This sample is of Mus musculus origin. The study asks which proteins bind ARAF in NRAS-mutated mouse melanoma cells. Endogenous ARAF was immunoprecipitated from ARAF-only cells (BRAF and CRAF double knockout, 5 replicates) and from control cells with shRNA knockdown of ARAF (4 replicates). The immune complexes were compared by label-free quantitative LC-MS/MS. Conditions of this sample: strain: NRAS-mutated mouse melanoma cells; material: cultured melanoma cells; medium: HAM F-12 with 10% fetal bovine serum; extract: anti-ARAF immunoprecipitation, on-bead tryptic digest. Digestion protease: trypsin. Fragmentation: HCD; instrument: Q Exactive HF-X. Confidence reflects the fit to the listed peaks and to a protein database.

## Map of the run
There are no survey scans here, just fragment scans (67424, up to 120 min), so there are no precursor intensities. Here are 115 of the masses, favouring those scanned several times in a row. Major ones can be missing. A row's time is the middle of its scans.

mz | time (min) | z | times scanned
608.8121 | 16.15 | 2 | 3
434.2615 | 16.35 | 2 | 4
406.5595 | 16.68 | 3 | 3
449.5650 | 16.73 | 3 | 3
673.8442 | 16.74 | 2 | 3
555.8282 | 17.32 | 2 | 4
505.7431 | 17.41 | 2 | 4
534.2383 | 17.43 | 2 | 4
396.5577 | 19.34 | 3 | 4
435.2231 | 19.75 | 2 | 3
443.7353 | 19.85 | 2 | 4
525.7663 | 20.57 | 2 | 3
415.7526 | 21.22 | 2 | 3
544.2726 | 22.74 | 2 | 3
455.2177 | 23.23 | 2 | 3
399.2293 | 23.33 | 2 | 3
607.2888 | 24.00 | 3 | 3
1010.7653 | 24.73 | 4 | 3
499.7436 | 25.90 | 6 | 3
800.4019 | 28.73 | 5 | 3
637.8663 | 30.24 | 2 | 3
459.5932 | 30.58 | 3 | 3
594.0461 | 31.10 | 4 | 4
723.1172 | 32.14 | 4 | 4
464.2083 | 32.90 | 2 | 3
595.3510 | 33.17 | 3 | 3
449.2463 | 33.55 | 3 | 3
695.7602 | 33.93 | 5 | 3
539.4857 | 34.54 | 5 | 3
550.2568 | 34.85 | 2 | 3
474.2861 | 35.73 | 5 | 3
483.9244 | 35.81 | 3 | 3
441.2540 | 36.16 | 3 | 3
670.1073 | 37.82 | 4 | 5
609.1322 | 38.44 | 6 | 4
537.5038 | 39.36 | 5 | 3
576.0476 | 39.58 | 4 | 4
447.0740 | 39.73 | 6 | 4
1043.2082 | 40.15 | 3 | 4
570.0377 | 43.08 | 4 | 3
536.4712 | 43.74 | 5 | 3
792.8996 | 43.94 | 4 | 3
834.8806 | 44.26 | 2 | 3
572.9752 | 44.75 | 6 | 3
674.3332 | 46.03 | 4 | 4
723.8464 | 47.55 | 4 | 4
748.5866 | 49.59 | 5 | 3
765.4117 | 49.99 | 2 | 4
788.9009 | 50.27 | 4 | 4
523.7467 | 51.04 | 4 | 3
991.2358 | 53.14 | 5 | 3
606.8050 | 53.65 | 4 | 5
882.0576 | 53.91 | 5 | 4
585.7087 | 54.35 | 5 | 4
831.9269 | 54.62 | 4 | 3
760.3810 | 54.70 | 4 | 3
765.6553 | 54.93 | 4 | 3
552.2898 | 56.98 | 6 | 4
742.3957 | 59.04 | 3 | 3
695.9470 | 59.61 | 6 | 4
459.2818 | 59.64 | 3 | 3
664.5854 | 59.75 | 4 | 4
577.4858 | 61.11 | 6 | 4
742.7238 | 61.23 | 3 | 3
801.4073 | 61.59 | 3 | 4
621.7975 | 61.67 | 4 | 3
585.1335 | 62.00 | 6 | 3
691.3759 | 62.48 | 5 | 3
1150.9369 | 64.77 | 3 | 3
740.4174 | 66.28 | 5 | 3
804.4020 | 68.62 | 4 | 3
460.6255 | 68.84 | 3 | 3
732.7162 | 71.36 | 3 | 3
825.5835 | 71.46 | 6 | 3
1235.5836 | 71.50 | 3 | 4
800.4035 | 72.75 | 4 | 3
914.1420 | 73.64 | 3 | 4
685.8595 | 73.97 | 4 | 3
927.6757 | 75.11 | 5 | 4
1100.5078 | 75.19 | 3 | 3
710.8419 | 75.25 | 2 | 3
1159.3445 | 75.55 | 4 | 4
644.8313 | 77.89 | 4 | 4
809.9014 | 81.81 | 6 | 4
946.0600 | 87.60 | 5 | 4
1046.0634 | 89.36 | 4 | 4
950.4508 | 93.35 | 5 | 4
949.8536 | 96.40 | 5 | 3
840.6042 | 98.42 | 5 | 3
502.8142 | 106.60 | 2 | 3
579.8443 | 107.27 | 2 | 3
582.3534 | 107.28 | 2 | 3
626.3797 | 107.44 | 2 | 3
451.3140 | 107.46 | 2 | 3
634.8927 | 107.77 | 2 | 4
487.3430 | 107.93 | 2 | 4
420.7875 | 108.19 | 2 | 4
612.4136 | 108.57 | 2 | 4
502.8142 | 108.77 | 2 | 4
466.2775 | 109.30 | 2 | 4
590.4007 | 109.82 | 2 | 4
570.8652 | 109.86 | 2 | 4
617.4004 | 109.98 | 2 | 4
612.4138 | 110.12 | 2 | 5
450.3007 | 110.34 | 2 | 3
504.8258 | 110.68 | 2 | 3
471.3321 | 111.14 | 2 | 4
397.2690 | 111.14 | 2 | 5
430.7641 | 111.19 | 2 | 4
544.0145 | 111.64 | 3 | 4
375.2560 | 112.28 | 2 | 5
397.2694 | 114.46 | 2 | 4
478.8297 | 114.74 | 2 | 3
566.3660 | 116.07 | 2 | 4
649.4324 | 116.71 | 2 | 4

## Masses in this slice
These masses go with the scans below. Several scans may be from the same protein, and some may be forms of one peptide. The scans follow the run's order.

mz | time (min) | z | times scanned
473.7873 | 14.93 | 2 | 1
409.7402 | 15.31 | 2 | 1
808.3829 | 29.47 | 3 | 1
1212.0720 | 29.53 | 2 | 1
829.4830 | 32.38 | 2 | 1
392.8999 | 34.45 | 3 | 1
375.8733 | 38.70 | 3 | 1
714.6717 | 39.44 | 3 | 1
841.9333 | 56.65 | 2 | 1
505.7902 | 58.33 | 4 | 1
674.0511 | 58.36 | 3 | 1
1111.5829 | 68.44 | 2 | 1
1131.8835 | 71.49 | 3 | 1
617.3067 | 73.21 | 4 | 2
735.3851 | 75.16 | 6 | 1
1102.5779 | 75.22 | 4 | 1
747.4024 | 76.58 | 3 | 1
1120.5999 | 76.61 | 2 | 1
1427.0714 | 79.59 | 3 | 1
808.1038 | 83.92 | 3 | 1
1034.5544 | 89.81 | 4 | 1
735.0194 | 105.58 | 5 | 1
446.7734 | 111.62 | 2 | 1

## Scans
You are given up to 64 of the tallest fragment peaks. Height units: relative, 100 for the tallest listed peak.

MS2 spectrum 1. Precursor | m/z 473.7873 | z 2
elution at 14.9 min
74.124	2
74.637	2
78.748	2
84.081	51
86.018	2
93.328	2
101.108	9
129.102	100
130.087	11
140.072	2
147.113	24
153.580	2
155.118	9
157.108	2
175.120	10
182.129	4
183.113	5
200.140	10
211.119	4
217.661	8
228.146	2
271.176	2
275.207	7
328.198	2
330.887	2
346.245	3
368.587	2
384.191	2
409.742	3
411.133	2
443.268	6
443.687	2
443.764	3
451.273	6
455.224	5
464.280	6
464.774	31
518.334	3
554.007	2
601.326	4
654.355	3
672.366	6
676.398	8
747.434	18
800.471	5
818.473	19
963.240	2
Top hit: KAAGTATAKK (0.99)
Peaks accounted for:
immonium K-NH3	84.081
a1	101.108
y1-H2O	129.102
y1-NH3	130.087
y1	147.113
b2-H2O	182.129
b2-NH3	183.113
b2	200.140
b3	271.176
y2	275.207
b4	328.198
y3	346.245
y9(2+)	409.742
y5	518.334
b7	601.326
b8-H2O	654.355
b8	672.366
y7	676.398
y8	747.434
b9	800.471
y9	818.473

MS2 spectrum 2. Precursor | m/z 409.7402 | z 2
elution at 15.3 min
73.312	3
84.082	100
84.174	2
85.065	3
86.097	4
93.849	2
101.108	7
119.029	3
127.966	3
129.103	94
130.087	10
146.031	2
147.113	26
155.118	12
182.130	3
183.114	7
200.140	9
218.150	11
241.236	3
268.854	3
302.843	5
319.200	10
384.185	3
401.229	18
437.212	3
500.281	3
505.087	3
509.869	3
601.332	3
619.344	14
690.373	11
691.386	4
Compared with scan 1, the neutral mass is about 128.09 Da lighter. Recurring here: scan 1's b2, b7 and y1. Shifted by that mass: that scan's y3 to 218.150 (y2 here), y8 to 619.344 (y7 here), y9 to 690.373 (y8 here).
Top hit: KAAGTATAK (0.98)
Peaks accounted for:
immonium K-NH3	84.082
a1	101.108
y1-H2O	129.103
y1-NH3	130.087
y1	147.113
b2-H2O	182.130
b2-NH3	183.114
b2	200.140
y2	218.150
y3	319.200
precursor-NH3(2+)	401.229
b6	500.281
b7	601.332
y7	619.344
y8	690.373

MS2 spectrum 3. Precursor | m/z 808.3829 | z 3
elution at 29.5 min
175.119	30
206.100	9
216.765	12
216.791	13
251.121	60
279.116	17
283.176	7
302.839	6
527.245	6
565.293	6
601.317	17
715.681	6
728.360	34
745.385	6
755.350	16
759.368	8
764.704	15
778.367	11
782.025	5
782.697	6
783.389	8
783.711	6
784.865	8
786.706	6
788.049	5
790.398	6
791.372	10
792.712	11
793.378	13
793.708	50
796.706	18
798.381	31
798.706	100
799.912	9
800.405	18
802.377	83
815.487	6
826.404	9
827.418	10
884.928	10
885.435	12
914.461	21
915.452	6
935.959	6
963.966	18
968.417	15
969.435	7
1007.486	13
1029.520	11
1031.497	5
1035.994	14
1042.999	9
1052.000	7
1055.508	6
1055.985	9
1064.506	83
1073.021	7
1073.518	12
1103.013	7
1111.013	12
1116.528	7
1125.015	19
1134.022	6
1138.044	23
Top hit: MFGGSGTSSRPSSNRSYVTTSTR (0.90)
Peaks accounted for:
y1	175.119
a2	251.121
b2	279.116
y5	565.293
y21(3+)	715.681
y13(2+)	728.360
b15(2+)	755.350
y22(3+)	764.704
precursor-H2O(3+)	802.377
y7	827.418
y16-NH3(2+)	884.928
y16-NH3(2+) isotope	885.435
y8	914.461
y18-NH3(2+)	963.966
b10	968.417
y19-NH3(2+)	1007.486
y20-NH3(2+)	1035.994
y21-NH3(2+)	1064.506
y21(2+)	1073.021
y21(2+) isotope	1073.518
b22(2+)	1125.015
y22-NH3(2+)	1138.044

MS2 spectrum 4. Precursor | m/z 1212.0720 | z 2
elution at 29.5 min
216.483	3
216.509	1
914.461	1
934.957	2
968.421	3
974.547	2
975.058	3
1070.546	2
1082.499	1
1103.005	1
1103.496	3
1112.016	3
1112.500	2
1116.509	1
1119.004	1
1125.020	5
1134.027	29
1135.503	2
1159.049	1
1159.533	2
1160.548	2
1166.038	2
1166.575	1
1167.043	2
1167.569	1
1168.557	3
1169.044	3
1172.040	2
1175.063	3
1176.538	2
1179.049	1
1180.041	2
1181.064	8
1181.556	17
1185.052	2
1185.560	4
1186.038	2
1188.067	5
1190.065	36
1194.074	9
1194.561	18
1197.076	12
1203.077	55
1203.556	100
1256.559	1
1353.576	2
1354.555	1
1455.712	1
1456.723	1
Same neutral mass as scan 3, at another charge and at about the same time. Shared peaks include scan 3's b10, b22(2+) and y8.
Top hit: MFGGSGTSSRPSSNRSYVTTSTR (0.60)
Peaks accounted for:
y8	914.461
y17-H2O(2+)	934.957
b10	968.421
y9	1070.546
b22-NH3(2+)	1116.509
b22(2+)	1125.020
b12-NH3	1135.503
y10-H2O	1166.575
y10-NH3	1167.569
precursor-H2O(2+)	1203.077
precursor-NH3(2+)	1203.556
b14	1353.576
y13	1455.712
y13 isotope	1456.723

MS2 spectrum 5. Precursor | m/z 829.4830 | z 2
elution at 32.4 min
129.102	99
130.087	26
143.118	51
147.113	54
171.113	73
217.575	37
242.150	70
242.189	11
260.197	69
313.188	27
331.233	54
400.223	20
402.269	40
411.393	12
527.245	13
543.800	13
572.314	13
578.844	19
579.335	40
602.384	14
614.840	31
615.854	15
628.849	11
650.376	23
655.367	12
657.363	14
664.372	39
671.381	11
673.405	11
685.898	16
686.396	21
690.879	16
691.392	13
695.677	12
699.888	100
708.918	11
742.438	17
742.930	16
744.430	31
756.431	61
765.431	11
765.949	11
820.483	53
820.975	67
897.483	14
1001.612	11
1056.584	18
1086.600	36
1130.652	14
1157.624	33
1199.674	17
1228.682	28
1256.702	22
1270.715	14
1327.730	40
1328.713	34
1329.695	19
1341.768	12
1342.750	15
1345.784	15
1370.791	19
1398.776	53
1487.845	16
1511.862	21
Top hit: AVAASKERSGVSLAALK (0.99)
Peaks accounted for:
y1-H2O	129.102
y1-NH3	130.087
a2	143.118
y1	147.113
b2	171.113
b3	242.150
y2-H2O	242.189
y2	260.197
b4	313.188
y3	331.233
b5	400.223
y4	402.269
b12(2+)	572.314
y6	602.384
b13(2+)	628.849
b14-H2O(2+)	655.367
b7	657.363
b14(2+)	664.372
y13(2+)	673.405
b15-H2O(2+)	690.879
b15(2+)	699.888
y14(2+)	708.918
y15(2+)	744.430
b16(2+)	756.431
precursor-H2O(2+)	820.483
precursor-NH3(2+)	820.975
y10	1001.612
b11	1056.584
y11	1130.652
b13	1256.702
b14	1327.730
y13	1345.784
b15	1398.776
y15	1487.845
b16	1511.862

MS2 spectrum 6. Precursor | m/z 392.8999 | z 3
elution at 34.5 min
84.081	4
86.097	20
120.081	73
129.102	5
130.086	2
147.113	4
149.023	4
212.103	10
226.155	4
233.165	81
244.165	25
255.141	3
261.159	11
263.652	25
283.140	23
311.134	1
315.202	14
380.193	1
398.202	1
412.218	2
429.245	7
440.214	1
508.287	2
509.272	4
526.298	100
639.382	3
Top hit: KIIMGLDKMK (0.60)
Peaks accounted for:
immonium K-NH3	84.081
immonium L/I	86.097
y1-H2O	129.102
y1-NH3	130.086
y1	147.113
b5-NH3(2+)	263.652
b5-NH3	526.298
b6-NH3	639.382

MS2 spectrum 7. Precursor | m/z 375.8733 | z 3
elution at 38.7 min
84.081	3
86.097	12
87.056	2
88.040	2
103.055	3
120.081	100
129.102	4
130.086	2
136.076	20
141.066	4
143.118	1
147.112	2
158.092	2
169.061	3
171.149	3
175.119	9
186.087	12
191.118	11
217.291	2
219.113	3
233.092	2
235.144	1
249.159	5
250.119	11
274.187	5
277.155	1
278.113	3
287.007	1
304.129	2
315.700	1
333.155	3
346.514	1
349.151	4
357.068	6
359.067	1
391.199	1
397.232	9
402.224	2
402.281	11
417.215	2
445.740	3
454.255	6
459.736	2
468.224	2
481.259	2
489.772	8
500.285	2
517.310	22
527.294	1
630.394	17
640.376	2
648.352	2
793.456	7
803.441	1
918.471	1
Top hit: FANYIDKVR (0.99)
Peaks accounted for:
immonium K-NH3	84.081
immonium L/I	86.097
immonium N	87.056
immonium D	88.040
immonium F	120.081
immonium Y	136.076
y1-NH3	158.092
y1	175.119
internal AN	186.087
a2	191.118
b2	219.113
internal YI-CO	249.159
internal NY-CO	250.119
y2	274.187
internal YI	277.155
internal NY	278.113
y5(2+)	315.700
b3	333.155
internal ANY	349.151
internal NYI	391.199
y6(2+)	397.232
y3	402.281
y7-NH3(2+)	445.740
y7(2+)	454.255
y8-NH3(2+)	481.259
y8(2+)	489.772
y4-NH3	500.285
y4	517.310
y5	630.394
y6	793.456

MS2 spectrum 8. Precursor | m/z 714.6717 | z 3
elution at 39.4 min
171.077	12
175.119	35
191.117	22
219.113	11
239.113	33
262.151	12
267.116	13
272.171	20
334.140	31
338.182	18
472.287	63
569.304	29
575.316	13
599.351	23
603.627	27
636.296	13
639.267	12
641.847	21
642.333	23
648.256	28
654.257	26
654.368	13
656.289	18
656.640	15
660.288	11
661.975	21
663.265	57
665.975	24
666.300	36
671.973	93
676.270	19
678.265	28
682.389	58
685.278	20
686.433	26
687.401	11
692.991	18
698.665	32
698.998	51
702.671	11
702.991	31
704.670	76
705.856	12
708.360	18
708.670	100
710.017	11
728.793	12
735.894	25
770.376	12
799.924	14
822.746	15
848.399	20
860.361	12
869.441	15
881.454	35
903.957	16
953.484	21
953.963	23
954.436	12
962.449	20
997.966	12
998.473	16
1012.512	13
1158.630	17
Top hit: FADLSEAANRNNDALRQAK plus a calcium ion in place of two protons (+37.947 Da), site not determined (0.40)
Peaks accounted for:
a2	191.117
b2	219.113
b3	334.140
y16(3+)	603.627
y6	686.433
precursor-H2O(3+)	708.670
b13(2+)	728.793
y15(2+)	848.399
b17-NH3(2+)	954.436
y17(2+)	962.449
y18(2+)	997.966
y18(2+) isotope	998.473
y9-NH3	1012.512

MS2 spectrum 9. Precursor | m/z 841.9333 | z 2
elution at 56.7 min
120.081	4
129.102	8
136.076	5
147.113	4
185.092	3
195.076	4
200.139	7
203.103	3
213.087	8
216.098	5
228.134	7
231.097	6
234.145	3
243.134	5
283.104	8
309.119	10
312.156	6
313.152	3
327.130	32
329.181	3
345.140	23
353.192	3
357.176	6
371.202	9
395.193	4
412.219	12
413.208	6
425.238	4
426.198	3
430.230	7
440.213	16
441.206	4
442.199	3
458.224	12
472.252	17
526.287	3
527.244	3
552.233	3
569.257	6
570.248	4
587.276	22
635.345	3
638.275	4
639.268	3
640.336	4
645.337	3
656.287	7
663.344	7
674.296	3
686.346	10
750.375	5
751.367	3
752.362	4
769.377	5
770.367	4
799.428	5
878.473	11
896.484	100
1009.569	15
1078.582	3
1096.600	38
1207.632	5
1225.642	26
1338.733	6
Top hit: ETNLESLPLVDTHSK (0.99)
Peaks accounted for:
y1-H2O	129.102
y1	147.113
internal NL-CO	200.139
a2	203.103
b2-H2O	213.087
internal TN	216.098
internal NL	228.134
b2	231.097
y2	234.145
internal LE	243.134
b3-H2O	327.130
internal TNL	329.181
b3	345.140
y3-H2O	353.192
internal NLE	357.176
y3	371.202
internal PLVD	425.238
a4	430.230
b4-H2O	440.213
b4	458.224
y4	472.252
internal PLVDT	526.287
b5-H2O	569.257
b6-H2O	656.287
internal PLVDTH	663.344
b6	674.296
y6	686.346
b7-H2O	769.377
y7	799.428
y8-H2O	878.473
y8	896.484
y9	1009.569
b10-H2O	1078.582
y11-H2O	1207.632
y11	1225.642
y12	1338.733

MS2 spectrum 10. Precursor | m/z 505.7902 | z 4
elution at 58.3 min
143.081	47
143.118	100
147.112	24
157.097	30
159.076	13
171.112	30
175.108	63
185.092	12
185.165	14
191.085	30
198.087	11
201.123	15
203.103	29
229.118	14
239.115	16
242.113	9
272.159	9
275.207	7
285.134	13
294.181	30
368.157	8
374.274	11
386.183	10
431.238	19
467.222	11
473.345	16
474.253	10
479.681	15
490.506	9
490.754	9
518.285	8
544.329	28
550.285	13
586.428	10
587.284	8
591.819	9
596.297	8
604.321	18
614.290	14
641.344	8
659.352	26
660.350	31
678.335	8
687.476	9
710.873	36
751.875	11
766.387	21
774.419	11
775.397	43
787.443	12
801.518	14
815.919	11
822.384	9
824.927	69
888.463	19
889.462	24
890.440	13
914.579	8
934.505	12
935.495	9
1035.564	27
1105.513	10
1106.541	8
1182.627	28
Top hit: SMNSRVFIGNLNTLVVKK (0.90)
Peaks accounted for:
y1	147.112
a2	191.085
y2	275.207
y3	374.274
y4	473.345
y5	586.428
y6	687.476
y7	801.518
b7	822.384
b10	1106.541
Further peaks fit a co-eluting peptide: TTGIVETHFTFKDLHFK, 4+, precursor 506.02. Ions: b2 203.103, y2 294.181, y3 431.238, y5 659.352, y6 787.443, y8 1035.564, y9 1182.627

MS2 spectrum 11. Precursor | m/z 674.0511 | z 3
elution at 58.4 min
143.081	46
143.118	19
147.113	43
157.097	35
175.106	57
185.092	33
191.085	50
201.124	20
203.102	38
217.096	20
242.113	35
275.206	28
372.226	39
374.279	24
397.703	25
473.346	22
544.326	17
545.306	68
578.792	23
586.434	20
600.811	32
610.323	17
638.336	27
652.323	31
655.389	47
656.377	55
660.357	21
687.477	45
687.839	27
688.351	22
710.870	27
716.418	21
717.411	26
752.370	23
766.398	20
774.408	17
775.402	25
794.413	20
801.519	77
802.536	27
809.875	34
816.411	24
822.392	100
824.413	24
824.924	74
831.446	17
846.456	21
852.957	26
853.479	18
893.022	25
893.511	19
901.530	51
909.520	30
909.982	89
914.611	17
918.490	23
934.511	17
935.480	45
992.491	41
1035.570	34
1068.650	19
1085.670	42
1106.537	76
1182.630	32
The same neutral mass as scan 10, at another charge and at about the same time. Shared peaks include scan 10's b10, y1, y2, y3, y4, y5, y6 and y7.
Top hit: SMNSRVFIGNLNTLVVKK (0.99)
Peaks accounted for:
y1	147.113
a2	191.085
y2	275.206
y3	374.279
y4	473.346
y5	586.434
b11(2+)	610.323
y6	687.477
b14(2+)	774.408
y7	801.519
b7	822.392
y16-NH3(2+)	893.022
y16(2+)	901.530
y8	914.611
b8	935.480
b9	992.491
y10-NH3	1068.650
y10	1085.670
b10	1106.537
Further peaks fit a co-eluting peptide: TTGIVETHFTFKDLHFK, 3+, precursor 674.35. Ions: b2 203.102, y4 544.326, y7 934.511, y8 1035.570, y9 1182.630

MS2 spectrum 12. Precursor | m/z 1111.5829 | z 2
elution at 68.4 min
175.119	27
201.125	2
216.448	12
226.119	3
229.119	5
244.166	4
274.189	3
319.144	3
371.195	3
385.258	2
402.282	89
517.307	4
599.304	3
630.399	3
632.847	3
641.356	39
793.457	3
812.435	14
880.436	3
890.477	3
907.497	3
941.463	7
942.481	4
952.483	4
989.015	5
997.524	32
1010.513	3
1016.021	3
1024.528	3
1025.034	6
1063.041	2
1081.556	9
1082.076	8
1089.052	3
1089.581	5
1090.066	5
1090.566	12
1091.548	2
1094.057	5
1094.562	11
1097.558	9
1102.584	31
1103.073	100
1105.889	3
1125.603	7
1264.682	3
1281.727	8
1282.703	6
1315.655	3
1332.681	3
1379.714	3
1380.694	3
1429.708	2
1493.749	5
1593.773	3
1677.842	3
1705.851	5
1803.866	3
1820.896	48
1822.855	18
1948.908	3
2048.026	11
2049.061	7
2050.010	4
Relative to scan 7, the neutral mass is about 1096.55 Da heavier. The peaks in common include that scan's y1, y2, y3, y4, y5 and y6. Shifted by that mass: that scan's b2 to 1315.655 (b11 here), b3 to 1429.708 (b12 here).
Top hit: VELQELNDRFANYIDKVR (0.99)
Peaks accounted for:
y1	175.119
a2	201.125
b2	229.119
y2	274.189
internal ELQ	371.195
y3-NH3	385.258
y3	402.282
y4	517.307
b5	599.304
y5	630.399
y10-NH3(2+)	632.847
y10(2+)	641.356
y6	793.457
y13(2+)	812.435
y7-NH3	890.477
y7	907.497
b8	941.463
y16-NH3(2+)	989.015
y16(2+)	997.524
b17-NH3(2+)	1016.021
b17(2+)	1024.528
b17(2+) isotope	1025.034
b9	1097.558
precursor-H2O(2+)	1102.584
precursor-NH3(2+)	1103.073
y9	1125.603
y10-NH3	1264.682
b11	1315.655
y11-NH3	1379.714
b12	1429.708
y12-NH3	1493.749
b14	1705.851
b15-NH3	1803.866
b15	1820.896
b17	2048.026

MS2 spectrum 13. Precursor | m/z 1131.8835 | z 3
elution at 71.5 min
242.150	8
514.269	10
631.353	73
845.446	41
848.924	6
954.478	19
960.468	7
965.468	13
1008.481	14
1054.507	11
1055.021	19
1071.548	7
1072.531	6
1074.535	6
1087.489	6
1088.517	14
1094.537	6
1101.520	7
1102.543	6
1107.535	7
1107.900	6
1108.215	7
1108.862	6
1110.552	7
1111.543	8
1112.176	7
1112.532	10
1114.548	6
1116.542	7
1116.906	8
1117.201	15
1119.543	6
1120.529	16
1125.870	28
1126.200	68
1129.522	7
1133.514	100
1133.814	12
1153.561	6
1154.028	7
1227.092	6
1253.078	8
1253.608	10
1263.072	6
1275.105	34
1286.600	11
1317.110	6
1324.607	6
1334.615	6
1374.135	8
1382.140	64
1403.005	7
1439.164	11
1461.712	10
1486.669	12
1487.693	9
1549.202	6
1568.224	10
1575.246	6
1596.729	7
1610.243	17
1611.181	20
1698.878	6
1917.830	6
Top hit: LQEEMLQREEAESTLQSFRQDVDNASLAR (0.90)
Peaks accounted for:
b2	242.150
y6	631.353
y8	845.446
y17(2+)	954.478
y9	960.468
y26(3+)	1008.481
y19(2+)	1054.507
y10	1088.517
precursor-H2O(3+)	1125.870
precursor-NH3(3+)	1126.200
b19(2+)	1153.561
y22-NH3(2+)	1253.078
b21(2+)	1275.105
b10	1286.600
y23-NH3(2+)	1317.110
b23(2+)	1382.140
b24(2+)	1439.164
y13-NH3	1461.712
b12	1486.669
y27-NH3(2+)	1568.224
b28(2+)	1610.243

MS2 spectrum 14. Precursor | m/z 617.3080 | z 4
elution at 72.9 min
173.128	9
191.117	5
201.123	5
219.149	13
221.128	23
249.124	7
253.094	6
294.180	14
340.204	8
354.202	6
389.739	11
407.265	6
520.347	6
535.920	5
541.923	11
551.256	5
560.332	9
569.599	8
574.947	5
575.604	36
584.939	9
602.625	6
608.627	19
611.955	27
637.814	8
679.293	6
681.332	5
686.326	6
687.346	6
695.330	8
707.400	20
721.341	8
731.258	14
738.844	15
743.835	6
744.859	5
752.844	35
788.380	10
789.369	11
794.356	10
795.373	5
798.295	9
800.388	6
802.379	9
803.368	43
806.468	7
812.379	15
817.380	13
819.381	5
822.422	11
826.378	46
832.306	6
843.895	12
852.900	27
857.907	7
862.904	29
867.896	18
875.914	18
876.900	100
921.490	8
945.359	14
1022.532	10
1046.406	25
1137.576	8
Top hit: ALKGQFNFDHPDAFDNELIFK (0.60)
Peaks accounted for:
y2	294.180
y3	407.265
y4	520.347
b13(2+)	721.341
b15-NH3(2+)	843.895

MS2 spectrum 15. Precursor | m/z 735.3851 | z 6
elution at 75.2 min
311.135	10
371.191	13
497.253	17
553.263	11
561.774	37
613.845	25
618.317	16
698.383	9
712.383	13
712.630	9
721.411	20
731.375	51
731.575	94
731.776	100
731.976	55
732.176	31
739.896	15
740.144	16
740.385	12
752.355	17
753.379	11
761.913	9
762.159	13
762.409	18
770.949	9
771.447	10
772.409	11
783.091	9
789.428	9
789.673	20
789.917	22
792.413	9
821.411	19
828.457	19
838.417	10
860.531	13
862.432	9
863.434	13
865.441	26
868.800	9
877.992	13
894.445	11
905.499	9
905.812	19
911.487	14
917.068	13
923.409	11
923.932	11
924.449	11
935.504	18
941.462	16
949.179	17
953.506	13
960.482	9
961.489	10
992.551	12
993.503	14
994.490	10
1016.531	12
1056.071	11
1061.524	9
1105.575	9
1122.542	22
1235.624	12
Top hit: KLHDEEIQELQAQIQEQHVQIDVDVSKPDLTAALRDVR (0.90)
Peaks accounted for:
internal EIQ	371.191
b8(2+)	497.253
b9-NH3(2+)	553.263
b9(2+)	561.774
y11(2+)	613.845
b10(2+)	618.317
y13(2+)	721.411
b6	752.355
y14(2+)	770.949
y14(2+) isotope	771.447
y21(3+)	783.091
y15(2+)	828.457
b7	865.441
y23(3+)	868.800
y16(2+)	877.992
y24(3+)	911.487
y17(2+)	935.504
y25(3+)	949.179
b8	993.503
y19(2+)	1056.071
b9	1122.542
b10	1235.624

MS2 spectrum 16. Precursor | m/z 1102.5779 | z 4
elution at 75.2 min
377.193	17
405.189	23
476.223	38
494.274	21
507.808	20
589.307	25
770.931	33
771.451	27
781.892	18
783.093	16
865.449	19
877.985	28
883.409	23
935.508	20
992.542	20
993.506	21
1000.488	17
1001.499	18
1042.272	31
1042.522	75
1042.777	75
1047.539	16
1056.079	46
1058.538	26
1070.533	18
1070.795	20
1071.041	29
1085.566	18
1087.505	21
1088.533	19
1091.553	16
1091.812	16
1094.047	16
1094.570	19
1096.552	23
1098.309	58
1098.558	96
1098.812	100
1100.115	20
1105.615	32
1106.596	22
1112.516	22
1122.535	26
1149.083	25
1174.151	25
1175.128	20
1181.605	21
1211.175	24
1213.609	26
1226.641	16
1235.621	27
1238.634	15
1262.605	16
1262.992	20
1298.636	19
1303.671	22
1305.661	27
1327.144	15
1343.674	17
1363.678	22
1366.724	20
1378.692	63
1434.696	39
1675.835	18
The same neutral mass as scan 15, at another charge and at about the same time. Recurring here: that scan's b8, b9, b10, y14(2+), y16(2+), y17(2+), y19(2+) and y21(3+).
Top hit: KLHDEEIQELQAQIQEQHVQIDVDVSKPDLTAALRDVR (0.90)
Peaks accounted for:
b4	494.274
y9(2+)	507.808
y14(2+)	770.931
b13(2+)	781.892
y21(3+)	783.093
b7	865.449
y16(2+)	877.985
y17(2+)	935.508
b8	993.506
y36(4+)	1042.272
y36(4+) isotope	1042.522
y36(4+) 2nd isotope	1042.777
y19(2+)	1056.079
precursor-NH3(4+)	1098.309
precursor-NH3(4+) isotope	1098.558
precursor-NH3(4+) 2nd isotope	1098.812
y20(2+)	1105.615
b9	1122.535
b19(2+)	1149.083
y21(2+)	1174.151
y31(3+)	1181.605
b10	1235.621
b22(2+)	1327.144
y35(3+)	1343.674
b11	1363.678
y24(2+)	1366.724
b36(3+)	1378.692
b12	1434.696
b14	1675.835

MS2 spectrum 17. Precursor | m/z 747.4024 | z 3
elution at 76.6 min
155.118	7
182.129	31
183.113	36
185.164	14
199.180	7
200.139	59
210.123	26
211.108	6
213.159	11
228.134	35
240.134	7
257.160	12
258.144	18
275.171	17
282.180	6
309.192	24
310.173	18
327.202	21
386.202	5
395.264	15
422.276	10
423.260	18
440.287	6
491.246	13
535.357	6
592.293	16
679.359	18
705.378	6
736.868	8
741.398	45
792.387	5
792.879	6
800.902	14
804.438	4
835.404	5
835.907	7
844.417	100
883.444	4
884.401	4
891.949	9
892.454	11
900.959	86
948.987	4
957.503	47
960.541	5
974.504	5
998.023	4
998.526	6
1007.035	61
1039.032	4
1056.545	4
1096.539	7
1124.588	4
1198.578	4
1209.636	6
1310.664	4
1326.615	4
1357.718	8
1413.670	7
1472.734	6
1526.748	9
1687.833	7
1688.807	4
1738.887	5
Top hit: QVVILSQDSFYRVLTSEQK (0.99)
Peaks accounted for:
internal VI-CO	185.164
a2	200.139
b2-H2O	210.123
b2-NH3	211.108
internal VI	213.159
b2	228.134
y2-H2O	257.160
y2-NH3	258.144
y2	275.171
b3-H2O	309.192
b3-NH3	310.173
b3	327.202
y3-H2O	386.202
b4-H2O	422.276
b4-NH3	423.260
b4	440.287
y4	491.246
b5-H2O	535.357
y5	592.293
y11(2+)	679.359
y6	705.378
y12(2+)	736.868
precursor-H2O(3+)	741.398
y13-NH3(2+)	792.387
y13(2+)	800.902
y14-NH3(2+)	835.907
y14(2+)	844.417
y15-H2O(2+)	891.949
y15-NH3(2+)	892.454
y15(2+)	900.959
y16-NH3(2+)	948.987
y16(2+)	957.503
y8	960.541
b17-H2O(2+)	974.504
y17-H2O(2+)	998.023
y17-NH3(2+)	998.526
y17(2+)	1007.035
b18-NH3(2+)	1039.032
y11	1357.718
y12	1472.734
y14	1687.833

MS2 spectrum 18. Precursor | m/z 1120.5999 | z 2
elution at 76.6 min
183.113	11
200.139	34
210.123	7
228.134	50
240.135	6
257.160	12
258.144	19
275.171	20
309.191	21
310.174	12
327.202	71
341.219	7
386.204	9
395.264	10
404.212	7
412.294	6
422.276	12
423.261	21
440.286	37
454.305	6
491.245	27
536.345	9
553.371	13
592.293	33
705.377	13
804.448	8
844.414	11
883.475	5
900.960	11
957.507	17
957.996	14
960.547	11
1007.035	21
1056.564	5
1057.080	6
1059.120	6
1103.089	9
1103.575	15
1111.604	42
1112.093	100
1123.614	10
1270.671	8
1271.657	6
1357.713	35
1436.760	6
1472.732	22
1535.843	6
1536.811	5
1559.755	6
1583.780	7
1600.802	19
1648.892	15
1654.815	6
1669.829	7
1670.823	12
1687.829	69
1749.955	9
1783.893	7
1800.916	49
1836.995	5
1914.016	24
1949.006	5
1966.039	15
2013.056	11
Same neutral mass as scan 17, at another charge and at about the same time. The peaks in common include that scan's y8, y11, y12, y14, y14(2+), y15(2+), y16(2+) and y17(2+).
Top hit: QVVILSQDSFYRVLTSEQK (0.99)
Peaks accounted for:
a2	200.139
b2-H2O	210.123
b2	228.134
y2-H2O	257.160
y2-NH3	258.144
y2	275.171
b3-H2O	309.191
b3-NH3	310.174
b3	327.202
y3-H2O	386.204
y3	404.212
a4	412.294
b4-H2O	422.276
b4-NH3	423.261
b4	440.286
y4	491.245
b5-NH3	536.345
b5	553.371
y5	592.293
y6	705.377
y7	804.448
y14(2+)	844.414
b8	883.475
y15(2+)	900.960
y16(2+)	957.507
y8	960.547
y17(2+)	1007.035
y18(2+)	1056.564
precursor-H2O(2+)	1111.604
precursor-NH3(2+)	1112.093
y9	1123.614
y10	1270.671
y11	1357.713
b12	1436.760
y12	1472.732
b13	1535.843
y13-NH3	1583.780
y13	1600.802
b14	1648.892
y14-H2O	1669.829
y14-NH3	1670.823
y14	1687.829
b15	1749.955
y15-NH3	1783.893
y15	1800.916
b16	1836.995
y16	1914.016
b17-NH3	1949.006
b17	1966.039
y17	2013.056

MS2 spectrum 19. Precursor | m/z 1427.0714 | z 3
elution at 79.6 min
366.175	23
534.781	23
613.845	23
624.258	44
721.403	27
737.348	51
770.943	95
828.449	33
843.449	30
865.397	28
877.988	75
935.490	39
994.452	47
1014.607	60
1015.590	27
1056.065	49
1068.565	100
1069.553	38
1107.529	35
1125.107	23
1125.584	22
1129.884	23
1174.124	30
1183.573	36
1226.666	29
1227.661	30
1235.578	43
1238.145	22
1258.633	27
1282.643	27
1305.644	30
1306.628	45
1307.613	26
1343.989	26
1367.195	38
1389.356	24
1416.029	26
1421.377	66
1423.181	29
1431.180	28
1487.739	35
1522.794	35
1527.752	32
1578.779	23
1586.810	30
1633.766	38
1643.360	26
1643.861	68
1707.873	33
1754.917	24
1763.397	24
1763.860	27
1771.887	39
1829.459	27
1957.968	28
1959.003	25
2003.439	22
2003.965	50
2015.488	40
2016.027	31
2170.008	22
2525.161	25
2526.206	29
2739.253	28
Relative to scan 15, this peptide measures about 128.07 Da lighter. The peaks in common include scan 15's y11(2+), y13(2+), y14(2+), y15(2+), y16(2+), y17(2+) and y19(2+). Shifted by that mass: that scan's b9 to 994.452 (b8 here), b10 to 1107.529 (b9 here).
Top hit: LHDEEIQELQAQIQEQHVQIDVDVSKPDLTAALRDVR (0.99)
Peaks accounted for:
b3	366.175
y11(2+)	613.845
b5	624.258
y13(2+)	721.403
b6	737.348
y14(2+)	770.943
y15(2+)	828.449
b7	865.397
y16(2+)	877.988
y17(2+)	935.490
b8	994.452
y9	1014.607
y19(2+)	1056.065
b9	1107.529
y21(2+)	1174.124
y11	1226.666
y11 isotope	1227.661
b10	1235.578
y22(2+)	1238.145
b11	1306.628
y36(3+)	1389.356
precursor-NH3(3+)	1421.377
y27(2+)	1522.794
y28(2+)	1586.810
y29(2+)	1643.360
y29(2+) isotope	1643.861
y30(2+)	1707.873
y31-NH3(2+)	1763.397
y31(2+)	1771.887
b21	2525.161
b23	2739.253

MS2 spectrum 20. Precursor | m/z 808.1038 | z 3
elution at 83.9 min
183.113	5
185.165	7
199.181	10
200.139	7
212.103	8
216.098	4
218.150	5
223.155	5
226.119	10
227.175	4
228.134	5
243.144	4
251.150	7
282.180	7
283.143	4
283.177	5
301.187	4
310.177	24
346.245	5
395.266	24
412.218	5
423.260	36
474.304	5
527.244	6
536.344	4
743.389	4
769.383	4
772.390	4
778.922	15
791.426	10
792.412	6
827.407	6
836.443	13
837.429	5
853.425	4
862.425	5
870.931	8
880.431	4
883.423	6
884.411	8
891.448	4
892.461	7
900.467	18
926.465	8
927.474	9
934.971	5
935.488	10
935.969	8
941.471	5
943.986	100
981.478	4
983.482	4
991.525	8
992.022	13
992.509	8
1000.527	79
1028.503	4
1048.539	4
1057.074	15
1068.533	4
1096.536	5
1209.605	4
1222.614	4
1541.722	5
Top hit: [Gln->pyro-Glu]-QVVILSQDSFYRVLTSEQKAK (0.99)
Peaks accounted for:
a2	183.113
internal IL-CO	199.181
y2-H2O	200.139
internal SQ	216.098
y2	218.150
internal IL	227.175
a3	282.180
b3	310.177
y3	346.245
a4	395.266
b4	423.260
y4	474.304
b5	536.344
y13(2+)	778.922
y7	791.426
y14(2+)	836.443
y15(2+)	900.467
y16-H2O(2+)	934.971
b9-H2O	935.488
y16(2+)	943.986
y17-H2O(2+)	991.525
y17-NH3(2+)	992.022
y17(2+)	1000.527
y18(2+)	1057.074

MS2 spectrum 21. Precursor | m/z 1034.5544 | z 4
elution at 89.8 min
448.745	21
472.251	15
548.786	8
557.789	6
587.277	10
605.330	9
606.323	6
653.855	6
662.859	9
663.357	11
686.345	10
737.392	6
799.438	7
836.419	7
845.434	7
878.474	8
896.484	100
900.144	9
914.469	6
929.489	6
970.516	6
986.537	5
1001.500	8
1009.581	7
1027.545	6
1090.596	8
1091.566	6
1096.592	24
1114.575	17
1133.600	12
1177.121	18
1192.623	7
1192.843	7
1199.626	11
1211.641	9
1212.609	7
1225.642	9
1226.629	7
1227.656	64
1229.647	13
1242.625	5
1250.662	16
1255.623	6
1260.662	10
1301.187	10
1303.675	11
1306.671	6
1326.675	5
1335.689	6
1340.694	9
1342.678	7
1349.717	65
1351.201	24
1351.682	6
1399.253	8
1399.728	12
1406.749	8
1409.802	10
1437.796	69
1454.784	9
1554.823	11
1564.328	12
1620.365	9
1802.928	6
Against scan 9, this peptide measures about 2452.34 Da heavier. Recurring here: scan 9's y4, y6, y7, y8, y9 and y11.
Top hit: LLEGEESRISLPLPTFSSLNLRETNLESLPLVDTHSK (0.99)
Peaks accounted for:
y8(2+)	448.745
y4	472.251
b10-H2O(2+)	548.786
b10(2+)	557.789
y5	587.277
b11-H2O(2+)	605.330
b12-H2O(2+)	653.855
b12(2+)	662.859
b12(2+) isotope	663.357
y6	686.345
y7	799.438
y8-H2O	878.474
y8	896.484
y24(3+)	900.144
b8	914.469
b18-NH3(2+)	970.516
y9	1009.581
b9	1027.545
y10	1096.592
b10	1114.575
y20(2+)	1133.600
y21(2+)	1177.121
y11	1225.642
b11	1227.656
y22(2+)	1250.662
y34(3+)	1260.662
y23(2+)	1301.187
y35(3+)	1303.675
y24-H2O(2+)	1340.694
y24(2+)	1349.717
b25(2+)	1399.253
a13	1409.802
b13	1437.796
y26(2+)	1454.784
y28(2+)	1554.823
b29(2+)	1620.365

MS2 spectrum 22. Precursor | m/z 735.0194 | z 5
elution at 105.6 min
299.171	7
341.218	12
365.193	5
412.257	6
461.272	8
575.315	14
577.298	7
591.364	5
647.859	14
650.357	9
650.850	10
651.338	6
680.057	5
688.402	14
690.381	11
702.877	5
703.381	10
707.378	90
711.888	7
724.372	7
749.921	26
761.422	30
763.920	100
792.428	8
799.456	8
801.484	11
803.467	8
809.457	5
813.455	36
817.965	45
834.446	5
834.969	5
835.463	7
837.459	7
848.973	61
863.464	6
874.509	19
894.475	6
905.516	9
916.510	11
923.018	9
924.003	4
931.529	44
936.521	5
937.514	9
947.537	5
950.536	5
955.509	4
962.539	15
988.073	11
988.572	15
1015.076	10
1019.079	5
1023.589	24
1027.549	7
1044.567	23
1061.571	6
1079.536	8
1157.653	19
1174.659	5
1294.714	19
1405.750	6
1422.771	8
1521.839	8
Top hit: KYADVIIPRGADNLVAINLIVQHIQDILNGGLSK (0.99)
Peaks accounted for:
internal AIN	299.171
internal INL	341.218
internal VQH	365.193
internal AINL	412.257
y5	461.272
y6	575.315
b5	577.298
y12(2+)	647.859
b12(2+)	650.357
y7	688.402
b6	690.381
y13-NH3(2+)	703.381
b13(2+)	707.378
y13(2+)	711.888
y14(2+)	761.422
b14(2+)	763.920
y8	801.484
b7	803.467
y15-NH3(2+)	809.457
b15(2+)	813.455
y15(2+)	817.965
b16(2+)	848.973
y16(2+)	874.509
b17(2+)	905.516
y9	916.510
y17-NH3(2+)	923.018
y17(2+)	931.529
b18(2+)	962.539
y18(2+)	988.073
y18(2+) isotope	988.572
y19-NH3(2+)	1015.076
b19(2+)	1019.079
y19(2+)	1023.589
y10-NH3	1027.549
y10	1044.567
y11	1157.653
y12	1294.714
y13-NH3	1405.750
y13	1422.771
y14	1521.839

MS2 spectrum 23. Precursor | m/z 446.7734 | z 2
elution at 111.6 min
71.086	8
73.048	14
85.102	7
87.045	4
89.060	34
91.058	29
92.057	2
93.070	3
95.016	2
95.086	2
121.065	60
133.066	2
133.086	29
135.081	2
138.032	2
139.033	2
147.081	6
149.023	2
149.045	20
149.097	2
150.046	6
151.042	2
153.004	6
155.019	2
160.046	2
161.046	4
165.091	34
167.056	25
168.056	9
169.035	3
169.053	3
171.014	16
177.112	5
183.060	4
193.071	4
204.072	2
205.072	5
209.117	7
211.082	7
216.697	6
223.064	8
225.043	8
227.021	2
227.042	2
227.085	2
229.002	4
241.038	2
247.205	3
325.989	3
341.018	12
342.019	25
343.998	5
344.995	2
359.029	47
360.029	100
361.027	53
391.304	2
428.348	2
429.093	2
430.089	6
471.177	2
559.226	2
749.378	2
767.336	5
Top hit: unknown

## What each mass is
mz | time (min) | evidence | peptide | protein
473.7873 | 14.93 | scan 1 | KAAGTATAKK | H1-4
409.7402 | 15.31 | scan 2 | KAAGTATAK | H1-4
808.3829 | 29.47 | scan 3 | MFGGSGTSSRPSSNRSYVTTSTR | Vim
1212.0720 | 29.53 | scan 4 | MFGGSGTSSRPSSNRSYVTTSTR (uncertain) | Vim, if the peptide is right
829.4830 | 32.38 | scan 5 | AVAASKERSGVSLAALK | H1-4 (or a close relative)
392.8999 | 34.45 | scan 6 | KIIMGLDKMK (uncertain) | Ncbp2, if the peptide is right
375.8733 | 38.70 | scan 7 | FANYIDKVR | Vim
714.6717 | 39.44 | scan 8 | FADLSEAANRNNDALRQAK, carrying a calcium ion in place of two protons (+37.947 Da) at an undetermined site (only a guess) | Vim, if the peptide is right
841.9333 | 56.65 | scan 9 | ETNLESLPLVDTHSK | Vim
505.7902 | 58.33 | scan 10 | SMNSRVFIGNLNTLVVKK | Hnrnpc
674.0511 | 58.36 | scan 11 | SMNSRVFIGNLNTLVVKK | Hnrnpc
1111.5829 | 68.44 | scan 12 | VELQELNDRFANYIDKVR | Vim
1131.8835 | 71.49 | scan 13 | LQEEMLQREEAESTLQSFRQDVDNASLAR | Vim
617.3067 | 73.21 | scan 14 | ALKGQFNFDHPDAFDNELIFK (uncertain) | Uck2, if the peptide is right
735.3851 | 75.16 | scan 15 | KLHDEEIQELQAQIQEQHVQIDVDVSKPDLTAALRDVR | Vim
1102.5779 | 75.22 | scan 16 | KLHDEEIQELQAQIQEQHVQIDVDVSKPDLTAALRDVR | Vim
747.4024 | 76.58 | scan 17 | QVVILSQDSFYRVLTSEQK | Uck2
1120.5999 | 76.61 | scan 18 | QVVILSQDSFYRVLTSEQK | Uck2
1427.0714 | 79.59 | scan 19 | LHDEEIQELQAQIQEQHVQIDVDVSKPDLTAALRDVR | Vim
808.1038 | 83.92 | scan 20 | [Gln->pyro-Glu]-QVVILSQDSFYRVLTSEQKAK | Uck2
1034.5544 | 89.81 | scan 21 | LLEGEESRISLPLPTFSSLNLRETNLESLPLVDTHSK | Vim
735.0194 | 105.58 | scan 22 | KYADVIIPRGADNLVAINLIVQHIQDILNGGLSK | Uck2
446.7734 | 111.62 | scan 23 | unassigned | -

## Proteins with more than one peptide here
- Scans 1, 2 and 5: 3 peptides of Histone H1.4 (H1-4, P43274). These scans cover residues 47-63 and 140-149 of its 219 residues. 1 of the peptides could also come from a close relative.
- Scans 3, 7, 9, 12, 13, 15, 16, 19 and 21: 8 peptides of Vimentin (Vim, P20152). These scans cover residues 14-36, 105-122, 189-217, 236-273 and 403-439 of its 466 residues. Scans 4 and 8 may belong here too.
- Scans 17, 18, 20 and 22: 3 peptides of Uridine-cytidine kinase 2 (Uck2, Q99PM9). These scans cover residues 55-75 and 202-235 of its 261 residues. Scan 14 may belong here too.